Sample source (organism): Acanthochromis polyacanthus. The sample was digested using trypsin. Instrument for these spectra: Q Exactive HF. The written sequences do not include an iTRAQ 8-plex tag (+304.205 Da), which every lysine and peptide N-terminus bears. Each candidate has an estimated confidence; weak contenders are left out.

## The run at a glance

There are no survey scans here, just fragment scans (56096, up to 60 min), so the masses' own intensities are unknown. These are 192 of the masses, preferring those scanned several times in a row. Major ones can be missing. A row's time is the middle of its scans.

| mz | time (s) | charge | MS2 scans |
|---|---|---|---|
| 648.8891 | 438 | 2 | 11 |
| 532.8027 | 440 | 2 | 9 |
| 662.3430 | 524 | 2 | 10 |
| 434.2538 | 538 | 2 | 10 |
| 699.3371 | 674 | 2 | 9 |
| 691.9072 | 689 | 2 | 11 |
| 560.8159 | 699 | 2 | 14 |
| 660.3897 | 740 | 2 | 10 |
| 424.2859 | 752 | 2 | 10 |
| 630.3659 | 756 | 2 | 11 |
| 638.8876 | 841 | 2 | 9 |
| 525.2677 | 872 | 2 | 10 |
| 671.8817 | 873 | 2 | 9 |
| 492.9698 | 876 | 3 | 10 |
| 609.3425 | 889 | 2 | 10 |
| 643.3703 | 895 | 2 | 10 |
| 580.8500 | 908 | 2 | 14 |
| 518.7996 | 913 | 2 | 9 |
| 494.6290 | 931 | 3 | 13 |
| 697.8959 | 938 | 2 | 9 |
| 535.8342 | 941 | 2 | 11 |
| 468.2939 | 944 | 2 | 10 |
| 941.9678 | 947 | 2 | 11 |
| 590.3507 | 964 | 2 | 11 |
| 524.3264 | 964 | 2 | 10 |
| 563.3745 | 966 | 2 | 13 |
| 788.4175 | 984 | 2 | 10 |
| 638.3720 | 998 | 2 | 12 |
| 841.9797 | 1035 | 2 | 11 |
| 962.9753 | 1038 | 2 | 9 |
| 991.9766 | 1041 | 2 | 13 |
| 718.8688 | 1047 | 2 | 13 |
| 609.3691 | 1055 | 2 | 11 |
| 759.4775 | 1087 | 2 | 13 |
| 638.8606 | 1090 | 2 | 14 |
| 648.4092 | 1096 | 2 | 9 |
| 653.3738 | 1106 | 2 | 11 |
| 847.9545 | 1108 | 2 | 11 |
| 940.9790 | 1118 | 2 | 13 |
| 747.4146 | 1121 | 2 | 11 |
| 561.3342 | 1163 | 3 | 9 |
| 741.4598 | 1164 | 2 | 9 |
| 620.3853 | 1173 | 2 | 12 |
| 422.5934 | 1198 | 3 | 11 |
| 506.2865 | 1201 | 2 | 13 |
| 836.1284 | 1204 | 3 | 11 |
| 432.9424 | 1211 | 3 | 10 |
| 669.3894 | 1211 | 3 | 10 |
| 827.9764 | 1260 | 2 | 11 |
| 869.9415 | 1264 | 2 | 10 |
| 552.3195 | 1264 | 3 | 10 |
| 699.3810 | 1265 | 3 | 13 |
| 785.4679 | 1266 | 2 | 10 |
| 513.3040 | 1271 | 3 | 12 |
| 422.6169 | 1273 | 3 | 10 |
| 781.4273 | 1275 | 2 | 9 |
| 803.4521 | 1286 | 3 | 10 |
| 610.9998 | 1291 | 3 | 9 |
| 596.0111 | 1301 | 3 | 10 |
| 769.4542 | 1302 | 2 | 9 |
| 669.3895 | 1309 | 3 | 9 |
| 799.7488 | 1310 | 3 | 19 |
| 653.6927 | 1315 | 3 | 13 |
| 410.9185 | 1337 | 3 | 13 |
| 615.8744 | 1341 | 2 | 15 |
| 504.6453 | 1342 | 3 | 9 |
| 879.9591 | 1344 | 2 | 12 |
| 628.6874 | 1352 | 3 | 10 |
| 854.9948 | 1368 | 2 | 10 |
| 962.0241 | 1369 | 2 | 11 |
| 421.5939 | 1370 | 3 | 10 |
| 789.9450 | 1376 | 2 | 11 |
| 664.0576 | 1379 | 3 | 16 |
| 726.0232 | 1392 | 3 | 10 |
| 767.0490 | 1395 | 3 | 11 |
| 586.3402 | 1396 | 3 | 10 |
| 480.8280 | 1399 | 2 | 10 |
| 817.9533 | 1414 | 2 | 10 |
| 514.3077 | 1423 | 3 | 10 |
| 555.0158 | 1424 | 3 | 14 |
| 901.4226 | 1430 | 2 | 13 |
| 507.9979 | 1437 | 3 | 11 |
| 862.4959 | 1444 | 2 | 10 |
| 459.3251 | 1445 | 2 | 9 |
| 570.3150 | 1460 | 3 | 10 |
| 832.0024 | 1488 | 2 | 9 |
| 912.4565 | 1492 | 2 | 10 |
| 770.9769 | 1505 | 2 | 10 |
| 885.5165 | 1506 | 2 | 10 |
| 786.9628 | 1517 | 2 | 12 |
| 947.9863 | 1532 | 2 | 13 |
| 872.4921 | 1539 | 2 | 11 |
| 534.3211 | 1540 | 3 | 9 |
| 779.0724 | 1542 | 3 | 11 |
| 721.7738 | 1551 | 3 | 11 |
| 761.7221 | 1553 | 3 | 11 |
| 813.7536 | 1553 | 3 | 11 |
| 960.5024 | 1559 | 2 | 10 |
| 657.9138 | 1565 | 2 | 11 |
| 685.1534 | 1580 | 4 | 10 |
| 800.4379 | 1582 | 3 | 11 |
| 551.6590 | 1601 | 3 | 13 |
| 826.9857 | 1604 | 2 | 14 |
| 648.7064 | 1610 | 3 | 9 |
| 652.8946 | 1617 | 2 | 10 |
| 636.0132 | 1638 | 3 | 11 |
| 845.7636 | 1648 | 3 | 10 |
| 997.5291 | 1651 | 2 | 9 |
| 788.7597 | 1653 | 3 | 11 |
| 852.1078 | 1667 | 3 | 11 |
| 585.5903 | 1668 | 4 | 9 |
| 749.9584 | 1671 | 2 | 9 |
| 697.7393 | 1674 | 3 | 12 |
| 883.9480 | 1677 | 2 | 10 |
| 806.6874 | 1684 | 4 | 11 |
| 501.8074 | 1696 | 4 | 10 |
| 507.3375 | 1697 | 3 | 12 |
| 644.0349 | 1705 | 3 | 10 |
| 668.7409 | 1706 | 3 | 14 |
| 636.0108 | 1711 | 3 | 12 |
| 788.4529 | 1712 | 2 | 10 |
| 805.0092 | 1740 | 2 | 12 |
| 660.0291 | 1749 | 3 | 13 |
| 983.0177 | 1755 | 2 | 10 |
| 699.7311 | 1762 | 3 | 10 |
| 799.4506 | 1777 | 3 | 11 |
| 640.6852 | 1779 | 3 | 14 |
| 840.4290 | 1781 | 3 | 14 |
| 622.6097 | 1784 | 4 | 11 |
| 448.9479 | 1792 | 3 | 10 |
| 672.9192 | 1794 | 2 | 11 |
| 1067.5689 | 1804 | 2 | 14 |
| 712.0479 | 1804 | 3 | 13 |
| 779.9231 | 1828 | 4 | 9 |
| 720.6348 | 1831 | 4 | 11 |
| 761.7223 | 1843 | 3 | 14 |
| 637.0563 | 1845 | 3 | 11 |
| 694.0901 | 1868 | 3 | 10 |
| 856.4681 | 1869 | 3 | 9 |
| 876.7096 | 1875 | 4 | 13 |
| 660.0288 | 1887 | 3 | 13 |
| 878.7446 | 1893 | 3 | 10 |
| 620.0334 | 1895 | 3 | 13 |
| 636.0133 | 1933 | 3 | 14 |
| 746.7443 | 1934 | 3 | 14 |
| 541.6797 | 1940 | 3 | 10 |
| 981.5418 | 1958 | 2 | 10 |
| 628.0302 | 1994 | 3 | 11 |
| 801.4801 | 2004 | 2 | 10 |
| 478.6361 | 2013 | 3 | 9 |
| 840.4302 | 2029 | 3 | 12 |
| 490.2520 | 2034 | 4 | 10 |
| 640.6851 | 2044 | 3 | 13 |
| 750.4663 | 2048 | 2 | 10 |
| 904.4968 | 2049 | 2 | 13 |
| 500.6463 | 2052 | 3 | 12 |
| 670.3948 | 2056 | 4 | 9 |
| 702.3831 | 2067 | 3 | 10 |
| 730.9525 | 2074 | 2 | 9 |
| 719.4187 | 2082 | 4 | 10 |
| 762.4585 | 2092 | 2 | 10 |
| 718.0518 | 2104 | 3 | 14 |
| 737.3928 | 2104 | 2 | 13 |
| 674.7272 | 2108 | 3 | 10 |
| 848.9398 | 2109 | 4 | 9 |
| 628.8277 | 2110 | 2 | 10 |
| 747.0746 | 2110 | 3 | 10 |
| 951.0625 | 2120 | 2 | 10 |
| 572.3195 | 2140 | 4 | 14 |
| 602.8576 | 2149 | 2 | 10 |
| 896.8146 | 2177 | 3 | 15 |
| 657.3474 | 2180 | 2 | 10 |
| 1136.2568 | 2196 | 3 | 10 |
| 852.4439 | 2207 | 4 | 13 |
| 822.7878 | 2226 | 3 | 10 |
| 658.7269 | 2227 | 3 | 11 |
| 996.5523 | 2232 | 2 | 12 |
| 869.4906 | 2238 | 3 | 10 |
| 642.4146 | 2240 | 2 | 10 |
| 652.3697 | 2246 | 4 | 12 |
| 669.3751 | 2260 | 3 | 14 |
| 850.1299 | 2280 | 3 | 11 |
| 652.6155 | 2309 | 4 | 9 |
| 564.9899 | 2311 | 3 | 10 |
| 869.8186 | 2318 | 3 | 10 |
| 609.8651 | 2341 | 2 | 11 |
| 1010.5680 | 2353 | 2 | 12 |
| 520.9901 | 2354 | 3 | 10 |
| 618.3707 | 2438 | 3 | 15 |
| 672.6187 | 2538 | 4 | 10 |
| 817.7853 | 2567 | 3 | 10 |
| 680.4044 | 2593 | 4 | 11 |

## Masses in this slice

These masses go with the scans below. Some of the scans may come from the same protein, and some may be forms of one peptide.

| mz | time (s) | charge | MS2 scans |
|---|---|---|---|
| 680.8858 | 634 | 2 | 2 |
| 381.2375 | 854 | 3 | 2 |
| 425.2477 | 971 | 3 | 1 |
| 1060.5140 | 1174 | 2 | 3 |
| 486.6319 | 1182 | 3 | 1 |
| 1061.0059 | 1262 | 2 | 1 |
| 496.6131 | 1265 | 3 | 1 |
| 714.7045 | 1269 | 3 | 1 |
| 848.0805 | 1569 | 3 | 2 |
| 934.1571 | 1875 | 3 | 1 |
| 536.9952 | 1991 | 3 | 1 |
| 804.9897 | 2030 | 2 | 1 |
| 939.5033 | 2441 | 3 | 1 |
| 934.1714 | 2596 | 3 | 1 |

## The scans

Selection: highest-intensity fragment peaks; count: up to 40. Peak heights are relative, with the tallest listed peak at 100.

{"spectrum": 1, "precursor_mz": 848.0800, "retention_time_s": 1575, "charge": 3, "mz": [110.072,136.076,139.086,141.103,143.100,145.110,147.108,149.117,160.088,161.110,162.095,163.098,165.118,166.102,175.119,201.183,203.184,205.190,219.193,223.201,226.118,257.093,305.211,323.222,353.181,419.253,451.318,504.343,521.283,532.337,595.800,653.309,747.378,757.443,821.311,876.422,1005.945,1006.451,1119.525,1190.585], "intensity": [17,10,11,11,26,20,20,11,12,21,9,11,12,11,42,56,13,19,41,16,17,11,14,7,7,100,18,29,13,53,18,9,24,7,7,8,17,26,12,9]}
Possible peptides:
1. NIPQMSFDDTGREPEQAFR [99%]
Marked peaks: [(419.253, "b1"), (532.337, "b2"), (175.119, "y1"), (504.343, "a2"), (1006.451, "y17^2+ isotope"), (747.378, "y6"), (595.800, "y10^2+"), (226.118, "internal PQ"), (1005.945, "y17^2+"), (305.211, "intact tag"), (521.283, "y4"), (1190.585, "y10"), (653.309, "y11^2+"), (876.422, "y7"), (757.443, "b4")]

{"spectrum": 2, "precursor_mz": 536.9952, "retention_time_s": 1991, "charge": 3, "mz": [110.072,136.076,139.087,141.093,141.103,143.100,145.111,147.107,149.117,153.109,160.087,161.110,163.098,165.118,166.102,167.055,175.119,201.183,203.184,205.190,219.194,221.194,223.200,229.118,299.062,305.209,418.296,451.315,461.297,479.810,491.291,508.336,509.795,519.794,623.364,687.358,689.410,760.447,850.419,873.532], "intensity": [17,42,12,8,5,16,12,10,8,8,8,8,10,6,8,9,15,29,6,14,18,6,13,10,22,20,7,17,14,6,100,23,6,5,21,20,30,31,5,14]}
Possible peptides:
1. GVLDALLDGK [99%]
Marked peaks: [(760.447, "b5"), (689.410, "b4"), (508.336, "y2"), (623.364, "y3"), (305.209, "intact tag"), (451.315, "y1"), (461.297, "b2"), (873.532, "b6")]

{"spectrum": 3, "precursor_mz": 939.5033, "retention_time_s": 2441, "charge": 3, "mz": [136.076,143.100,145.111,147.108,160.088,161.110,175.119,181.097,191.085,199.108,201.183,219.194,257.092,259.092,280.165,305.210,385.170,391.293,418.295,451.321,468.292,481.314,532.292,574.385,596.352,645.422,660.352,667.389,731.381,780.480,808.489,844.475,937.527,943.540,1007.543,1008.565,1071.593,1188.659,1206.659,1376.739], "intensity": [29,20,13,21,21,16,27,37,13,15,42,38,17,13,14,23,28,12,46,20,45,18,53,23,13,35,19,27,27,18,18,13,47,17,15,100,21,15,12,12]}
Possible peptides:
1. LGVAYEAPTVATGFGAYLAQPLM[Oxidation]R [99%]
Marked peaks: [(1008.565, "b7"), (532.292, "y4"), (937.527, "b6"), (418.295, "b1"), (468.292, "y4-64"), (181.097, "internal PT-18"), (645.422, "b4"), (136.076, "imm(Y)"), (731.381, "y6"), (175.119, "y1"), (667.389, "y6-64"), (574.385, "b3"), (305.210, "intact tag"), (1071.593, "y10-64"), (660.352, "y5"), (808.489, "b5"), (943.540, "y8-64"), (1007.543, "y8"), (199.108, "internal PT"), (1188.659, "b9-18"), (596.352, "y5-64"), (844.475, "y7"), (1206.659, "b9")]

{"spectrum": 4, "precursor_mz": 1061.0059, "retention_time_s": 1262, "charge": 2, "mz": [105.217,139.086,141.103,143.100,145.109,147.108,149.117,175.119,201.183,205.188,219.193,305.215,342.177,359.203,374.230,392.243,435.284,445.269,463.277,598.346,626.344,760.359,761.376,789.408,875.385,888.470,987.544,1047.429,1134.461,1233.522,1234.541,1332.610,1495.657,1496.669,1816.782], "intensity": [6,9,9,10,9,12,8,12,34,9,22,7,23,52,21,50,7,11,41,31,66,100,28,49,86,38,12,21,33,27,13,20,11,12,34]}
Possible peptides:
1. SAYYVVSGN[Deamidated]DGASGEPSR [99%]
Marked peaks: [(760.359, "y8"), (875.385, "y9"), (626.344, "b3"), (359.203, "y3"), (392.243, "b1"), (789.408, "b4"), (463.277, "b2"), (888.470, "b5"), (1134.461, "y12"), (598.346, "a3"), (1233.522, "y13"), (342.177, "y3-17"), (1047.429, "y11"), (1332.610, "y14"), (987.544, "b6"), (175.119, "y1"), (1496.669, "y15 isotope"), (445.269, "b2-18"), (1495.657, "y15"), (435.284, "a2")]

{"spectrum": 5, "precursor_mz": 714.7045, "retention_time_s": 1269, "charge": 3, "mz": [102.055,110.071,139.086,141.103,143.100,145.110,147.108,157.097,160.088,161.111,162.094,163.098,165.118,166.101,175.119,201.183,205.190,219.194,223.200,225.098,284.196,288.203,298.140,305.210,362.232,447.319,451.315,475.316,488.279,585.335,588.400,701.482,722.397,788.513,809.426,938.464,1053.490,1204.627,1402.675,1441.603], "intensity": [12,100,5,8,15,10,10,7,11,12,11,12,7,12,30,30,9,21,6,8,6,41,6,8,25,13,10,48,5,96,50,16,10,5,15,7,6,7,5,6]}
Possible peptides:
1. GIIISGEDDESHPAEIR [99%]
Marked peaks: [(110.071, "imm(H)"), (585.335, "y5"), (588.400, "b3"), (475.316, "b2"), (288.203, "y2"), (175.119, "y1"), (362.232, "b1"), (701.482, "b4"), (809.426, "y7"), (447.319, "a2"), (102.055, "imm(E)"), (722.397, "y6"), (305.210, "intact tag"), (225.098, "internal SH"), (938.464, "y8"), (1204.627, "b9"), (1053.490, "y9"), (298.140, "internal PAE"), (1441.603, "y13"), (488.279, "y4"), (1402.675, "b11-18"), (788.513, "b5")]

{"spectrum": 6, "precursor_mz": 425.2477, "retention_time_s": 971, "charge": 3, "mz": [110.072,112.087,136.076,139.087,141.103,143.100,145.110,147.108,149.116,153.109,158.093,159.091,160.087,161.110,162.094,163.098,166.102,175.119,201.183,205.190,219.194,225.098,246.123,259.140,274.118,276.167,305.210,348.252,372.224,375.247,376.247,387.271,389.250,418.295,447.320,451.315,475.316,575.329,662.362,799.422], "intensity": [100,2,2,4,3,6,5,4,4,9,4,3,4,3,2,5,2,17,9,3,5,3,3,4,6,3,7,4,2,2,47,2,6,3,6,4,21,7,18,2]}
Possible peptides:
1. AVHSWLTR [99%]
Marked peaks: [(110.072, "imm(H)"), (376.247, "b1"), (475.316, "b2"), (662.362, "y5"), (175.119, "y1"), (575.329, "y4"), (305.210, "intact tag"), (447.320, "a2"), (274.118, "internal SW"), (389.250, "y3"), (259.140, "y2-17"), (158.093, "y1-17"), (348.252, "a1"), (159.091, "imm(W)"), (246.123, "internal SW-28"), (225.098, "internal HS"), (276.167, "y2"), (112.087, "imm(R-17)"), (799.422, "y6"), (372.224, "y3-17")]

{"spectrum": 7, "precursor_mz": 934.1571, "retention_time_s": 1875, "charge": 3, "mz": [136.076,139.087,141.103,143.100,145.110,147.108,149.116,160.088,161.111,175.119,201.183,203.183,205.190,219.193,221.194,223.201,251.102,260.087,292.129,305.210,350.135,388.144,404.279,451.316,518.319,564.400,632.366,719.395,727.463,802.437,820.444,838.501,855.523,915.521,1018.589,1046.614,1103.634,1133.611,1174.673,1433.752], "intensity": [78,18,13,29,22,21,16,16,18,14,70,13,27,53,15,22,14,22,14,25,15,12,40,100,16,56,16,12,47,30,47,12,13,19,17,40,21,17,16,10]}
Possible peptides:
1. VNNSTILGASGDYADYQYLK [99%]
Marked peaks: [(451.316, "y1"), (136.076, "imm(Y)"), (564.400, "y2"), (727.463, "y3"), (820.444, "b5"), (404.279, "b1"), (1046.614, "b7"), (802.437, "b5-18"), (305.210, "intact tag"), (260.087, "internal SGD"), (1103.634, "b8"), (915.521, "b6-18"), (1133.611, "y6"), (1018.589, "y5"), (518.319, "b2"), (1174.673, "b9"), (632.366, "b3"), (350.135, "internal DYA"), (292.129, "internal YQ"), (855.523, "y4"), (719.395, "b4"), (838.501, "y4-17"), (1433.752, "b12")]

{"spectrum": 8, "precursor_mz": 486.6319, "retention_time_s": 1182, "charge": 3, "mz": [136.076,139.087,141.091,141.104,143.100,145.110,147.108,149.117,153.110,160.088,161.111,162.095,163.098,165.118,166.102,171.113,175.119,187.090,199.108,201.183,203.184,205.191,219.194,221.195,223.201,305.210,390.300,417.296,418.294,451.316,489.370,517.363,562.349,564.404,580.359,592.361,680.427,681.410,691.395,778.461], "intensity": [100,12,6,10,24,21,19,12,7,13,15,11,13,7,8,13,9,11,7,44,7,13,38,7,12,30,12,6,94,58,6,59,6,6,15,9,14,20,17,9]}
Possible peptides:
1. IVYPTEK [99%]
Marked peaks: [(136.076, "imm(Y)"), (418.294, "b1"), (517.363, "b2"), (451.316, "y1"), (305.210, "intact tag"), (681.410, "y3"), (580.359, "y2"), (680.427, "b3"), (171.113, "internal PT-28"), (390.300, "a1"), (778.461, "y4"), (199.108, "internal PT"), (562.349, "y2-18"), (489.370, "a2")]

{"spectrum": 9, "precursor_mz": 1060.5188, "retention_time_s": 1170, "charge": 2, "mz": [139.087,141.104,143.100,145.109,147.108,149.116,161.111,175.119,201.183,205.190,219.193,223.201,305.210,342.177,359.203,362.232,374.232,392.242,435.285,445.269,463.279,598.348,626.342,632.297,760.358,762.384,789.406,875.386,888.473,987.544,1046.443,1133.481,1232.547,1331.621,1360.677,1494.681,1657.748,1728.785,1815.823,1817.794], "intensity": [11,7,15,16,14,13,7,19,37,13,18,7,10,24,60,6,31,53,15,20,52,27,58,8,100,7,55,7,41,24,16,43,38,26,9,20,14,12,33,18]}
Relative to scan 4, this peptide measures about 0.97 Da lighter. Recurring here: scan 4's b3, b4, b5, b6, y1, y3, y8 and y9. Moved by the same mass: that scan's y11 to 1046.443, y12 to 1133.481, y13 to 1232.547, y14 to 1331.621, y15 to 1494.681.
Possible peptides:
1. SAYYVVSGNDGASGEPSR [90%]
Marked peaks: [(760.358, "y8"), (359.203, "y3"), (626.342, "b3"), (789.406, "b4"), (392.242, "b1"), (463.279, "b2"), (1133.481, "y12"), (888.473, "b5"), (1232.547, "y13"), (598.348, "a3"), (1331.621, "y14"), (342.177, "y3-17"), (987.544, "b6"), (1494.681, "y15"), (445.269, "b2-18"), (175.119, "y1"), (1046.443, "y11"), (435.285, "a2"), (1657.748, "y16"), (1728.785, "y17"), (305.210, "intact tag"), (1360.677, "b10"), (632.297, "y6"), (875.386, "y9")]

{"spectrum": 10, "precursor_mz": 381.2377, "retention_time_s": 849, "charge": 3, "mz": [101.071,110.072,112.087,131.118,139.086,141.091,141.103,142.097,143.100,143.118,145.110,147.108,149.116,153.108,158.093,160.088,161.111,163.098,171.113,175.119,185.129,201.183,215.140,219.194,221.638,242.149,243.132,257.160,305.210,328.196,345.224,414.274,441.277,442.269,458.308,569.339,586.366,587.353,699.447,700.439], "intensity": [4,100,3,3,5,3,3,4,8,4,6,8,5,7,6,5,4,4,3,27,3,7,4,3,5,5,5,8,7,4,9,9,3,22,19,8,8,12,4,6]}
Possible peptides:
1. HIIEGLR [20%]
2. HILEGLR [20%]
Marked peaks, taking the likeliest candidate: [(110.072, "imm(H)"), (175.119, "y1"), (442.269, "b1"), (587.353, "y5"), (414.274, "a1"), (345.224, "y3"), (569.339, "y5-18"), (305.210, "intact tag"), (158.093, "y1-17"), (700.439, "y6"), (243.132, "internal IE"), (221.638, "b1^2+"), (215.140, "internal IE-28"), (328.196, "y3-17"), (143.118, "internal GL-28"), (171.113, "internal GL"), (112.087, "imm(R-17)")]

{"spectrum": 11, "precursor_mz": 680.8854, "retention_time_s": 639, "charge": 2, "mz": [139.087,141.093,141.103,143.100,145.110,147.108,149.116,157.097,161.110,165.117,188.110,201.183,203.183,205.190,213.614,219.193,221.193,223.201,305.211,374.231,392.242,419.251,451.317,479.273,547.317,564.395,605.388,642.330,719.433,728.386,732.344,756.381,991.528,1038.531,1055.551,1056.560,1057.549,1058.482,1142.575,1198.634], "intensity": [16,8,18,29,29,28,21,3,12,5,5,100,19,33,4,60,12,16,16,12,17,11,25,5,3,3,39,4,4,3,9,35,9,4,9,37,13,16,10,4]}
Possible peptides:
1. SSYNPGK [99%]
Marked peaks: [(605.388, "y3"), (756.381, "b4"), (451.317, "y1"), (392.242, "b1"), (305.211, "intact tag"), (479.273, "b2"), (642.330, "b3"), (719.433, "y4"), (728.386, "a4")]

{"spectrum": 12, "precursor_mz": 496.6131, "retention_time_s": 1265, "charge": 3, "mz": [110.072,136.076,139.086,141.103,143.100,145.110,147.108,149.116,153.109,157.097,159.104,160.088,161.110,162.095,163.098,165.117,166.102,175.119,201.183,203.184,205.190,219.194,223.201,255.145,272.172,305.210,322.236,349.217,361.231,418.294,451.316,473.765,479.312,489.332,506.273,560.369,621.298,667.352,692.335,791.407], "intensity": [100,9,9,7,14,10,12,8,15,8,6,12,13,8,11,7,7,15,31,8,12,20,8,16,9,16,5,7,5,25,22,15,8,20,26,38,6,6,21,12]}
Possible peptides:
1. IAAHVADFSPR [99%]
Marked peaks: [(110.072, "imm(H)"), (560.369, "b3"), (506.273, "y4"), (418.294, "b1"), (692.335, "y6"), (489.332, "b2"), (305.210, "intact tag"), (255.145, "y2-17"), (175.119, "y1"), (791.407, "y7"), (272.172, "y2"), (349.217, "b4^2+"), (621.298, "y5")]

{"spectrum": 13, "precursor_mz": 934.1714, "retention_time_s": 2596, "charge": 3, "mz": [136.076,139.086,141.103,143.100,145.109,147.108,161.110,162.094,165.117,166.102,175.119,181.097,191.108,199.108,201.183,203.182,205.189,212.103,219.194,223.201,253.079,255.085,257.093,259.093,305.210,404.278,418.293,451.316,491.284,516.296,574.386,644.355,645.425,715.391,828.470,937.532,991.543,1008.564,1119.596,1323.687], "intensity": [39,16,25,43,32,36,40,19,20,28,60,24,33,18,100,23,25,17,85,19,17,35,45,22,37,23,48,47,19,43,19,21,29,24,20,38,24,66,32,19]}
Against scan 3, this peptide measures about 16.00 Da lighter. The peaks in common include scan 3's b1, b3, b4, b6, b7 and y1. Moved by the same mass: that scan's y4 to 516.296, y5 to 644.355, y6 to 715.391, y7 to 828.470, y8 to 991.543.
Possible peptides:
1. LGVAYEAPTVATGFGAYLAQPLMR [99%]
Marked peaks: [(1008.564, "b7"), (175.119, "y1"), (418.293, "b1"), (516.296, "y4"), (136.076, "imm(Y)"), (937.532, "b6"), (305.210, "intact tag"), (1119.596, "y10"), (645.425, "b4"), (715.391, "y6"), (991.543, "y8"), (644.355, "y5"), (828.470, "y7"), (1323.687, "y12"), (574.386, "b3")]

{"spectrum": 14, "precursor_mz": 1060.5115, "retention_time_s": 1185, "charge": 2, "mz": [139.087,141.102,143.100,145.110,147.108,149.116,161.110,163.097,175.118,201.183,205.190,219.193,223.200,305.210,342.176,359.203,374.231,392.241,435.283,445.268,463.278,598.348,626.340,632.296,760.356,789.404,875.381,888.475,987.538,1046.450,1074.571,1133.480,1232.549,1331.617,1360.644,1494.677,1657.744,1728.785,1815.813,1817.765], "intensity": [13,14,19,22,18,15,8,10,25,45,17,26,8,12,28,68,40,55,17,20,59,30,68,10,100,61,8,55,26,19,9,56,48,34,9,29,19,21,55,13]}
Same precursor as scan 9 and at about the same time. The peaks in common include scan 9's y9, y11, y12, y13, y14, y15, y16 and y17.
Possible peptides:
1. SAYYVVSGNDGASGEPSR [99%]
Marked peaks: [(760.356, "y8"), (626.340, "b3"), (359.203, "y3"), (789.404, "b4"), (463.278, "b2"), (1133.480, "y12"), (888.475, "b5"), (392.241, "b1"), (1232.549, "y13"), (1331.617, "y14"), (598.348, "a3"), (1494.677, "y15"), (342.176, "y3-17"), (987.538, "b6"), (175.118, "y1"), (1728.785, "y17"), (445.268, "b2-18"), (1046.450, "y11"), (1657.744, "y16"), (435.283, "a2"), (305.210, "intact tag"), (632.296, "y6"), (1074.571, "b7"), (1360.644, "b10"), (875.381, "y9")]

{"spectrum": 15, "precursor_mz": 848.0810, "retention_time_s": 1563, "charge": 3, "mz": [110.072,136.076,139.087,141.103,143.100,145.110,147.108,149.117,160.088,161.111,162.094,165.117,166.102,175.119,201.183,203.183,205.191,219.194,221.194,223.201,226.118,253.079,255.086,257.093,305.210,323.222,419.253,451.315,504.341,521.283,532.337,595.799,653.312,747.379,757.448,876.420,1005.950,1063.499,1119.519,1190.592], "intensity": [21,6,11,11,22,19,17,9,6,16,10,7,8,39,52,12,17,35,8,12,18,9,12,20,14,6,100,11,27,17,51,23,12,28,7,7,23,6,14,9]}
The same precursor as scan 1 and at about the same time. The peaks in common include scan 1's y1, y4, y6, y7, y10, y10^2+, y11^2+ and y17^2+.
Possible peptides:
1. NIPQMSFDDTGREPEQAFR [99%]
Marked peaks: [(419.253, "b1"), (532.337, "b2"), (175.119, "y1"), (747.379, "y6"), (504.341, "a2"), (1005.950, "y17^2+"), (595.799, "y10^2+"), (226.118, "internal PQ"), (521.283, "y4"), (305.210, "intact tag"), (653.312, "y11^2+"), (1190.592, "y10"), (757.448, "b4"), (876.420, "y7")]

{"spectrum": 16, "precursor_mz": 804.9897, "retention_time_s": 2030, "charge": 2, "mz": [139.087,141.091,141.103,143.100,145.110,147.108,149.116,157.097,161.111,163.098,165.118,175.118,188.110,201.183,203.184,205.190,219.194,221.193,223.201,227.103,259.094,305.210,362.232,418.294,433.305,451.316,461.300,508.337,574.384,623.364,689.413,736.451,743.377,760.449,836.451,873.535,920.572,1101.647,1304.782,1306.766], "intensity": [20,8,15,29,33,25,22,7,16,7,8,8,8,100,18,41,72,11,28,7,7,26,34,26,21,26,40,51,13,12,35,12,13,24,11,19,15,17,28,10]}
Same neutral mass as scan 2, at another charge. Recurring here: scan 2's b2, b4, b5, b6, y1, y2 and y3.
Possible peptides:
1. GVLDALLDGK [99%]
Marked peaks: [(508.337, "y2"), (461.300, "b2"), (689.413, "b4"), (362.232, "b1"), (305.210, "intact tag"), (451.316, "y1"), (760.449, "b5"), (433.305, "a2"), (873.535, "b6"), (1101.647, "b8"), (920.572, "y6"), (574.384, "b3"), (623.364, "y3"), (736.451, "y4")]

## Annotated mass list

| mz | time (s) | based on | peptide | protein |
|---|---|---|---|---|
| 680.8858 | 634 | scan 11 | SSYNPGK | Microtubule-associated protein 1Aa (A0A3Q1ES06) |
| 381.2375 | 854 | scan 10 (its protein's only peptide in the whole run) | HIIEGLR (only a guess) | NCK associated protein 5 (A0A3Q1FRI9), if the peptide is right (rests on one peptide) |
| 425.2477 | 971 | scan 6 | AVHSWLTR | Proteasome subunit beta (A0A3Q1GPS8) |
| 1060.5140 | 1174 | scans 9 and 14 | SAYYVVSGNDGASGEPSR | Microtubule-associated protein 1Aa (A0A3Q1ES06) |
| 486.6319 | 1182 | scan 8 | IVYPTEK | LIM zinc-binding domain-containing Nebulette-like (A0A3Q1EBT7) |
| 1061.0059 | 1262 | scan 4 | SAYYVVSGN[Deamidated]DGASGEPSR | Microtubule-associated protein 1Aa (A0A3Q1ES06) |
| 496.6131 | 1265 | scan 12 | IAAHVADFSPR | DnaJ heat shock protein family (Hsp40) member C13 (A0A3Q1EAL6) |
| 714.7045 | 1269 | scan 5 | GIIISGEDDESHPAEIR | PITH domain-containing protein 1 (A0A3Q1GCE1) |
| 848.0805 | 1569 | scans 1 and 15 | NIPQMSFDDTGREPEQAFR | PITH domain-containing protein 1 (A0A3Q1GCE1) |
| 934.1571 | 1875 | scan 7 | VNNSTILGASGDYADYQYLK | Proteasome subunit beta (A0A3Q1GPS8) |
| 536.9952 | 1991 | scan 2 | GVLDALLDGK | Microtubule-associated protein 1Aa (A0A3Q1ES06) |
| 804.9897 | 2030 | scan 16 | GVLDALLDGK | Microtubule-associated protein 1Aa (A0A3Q1ES06) |
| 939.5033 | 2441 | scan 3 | LGVAYEAPTVATGFGAYLAQPLM[Oxidation]R | Proteasome subunit beta (A0A3Q1GPS8) |
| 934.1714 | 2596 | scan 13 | LGVAYEAPTVATGFGAYLAQPLMR | Proteasome subunit beta (A0A3Q1GPS8) |

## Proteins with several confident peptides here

- Scans 1, 5 and 15: 2 peptides of PITH domain-containing protein 1 (A0A3Q1GCE1). These scans cover residues 86-102 and 106-124 of its 207 residues.
- Scans 2, 4, 9, 11, 14 and 16: 3 peptides of Microtubule-associated protein 1Aa (A0A3Q1ES06). These scans cover residues 2458-2464 and 2515-2542 of its 2601 residues.
- Scans 3, 6, 7 and 13: 3 peptides of Proteasome subunit beta (A0A3Q1GPS8). These scans cover residues 86-105, 128-135 and 169-192 of its 260 residues.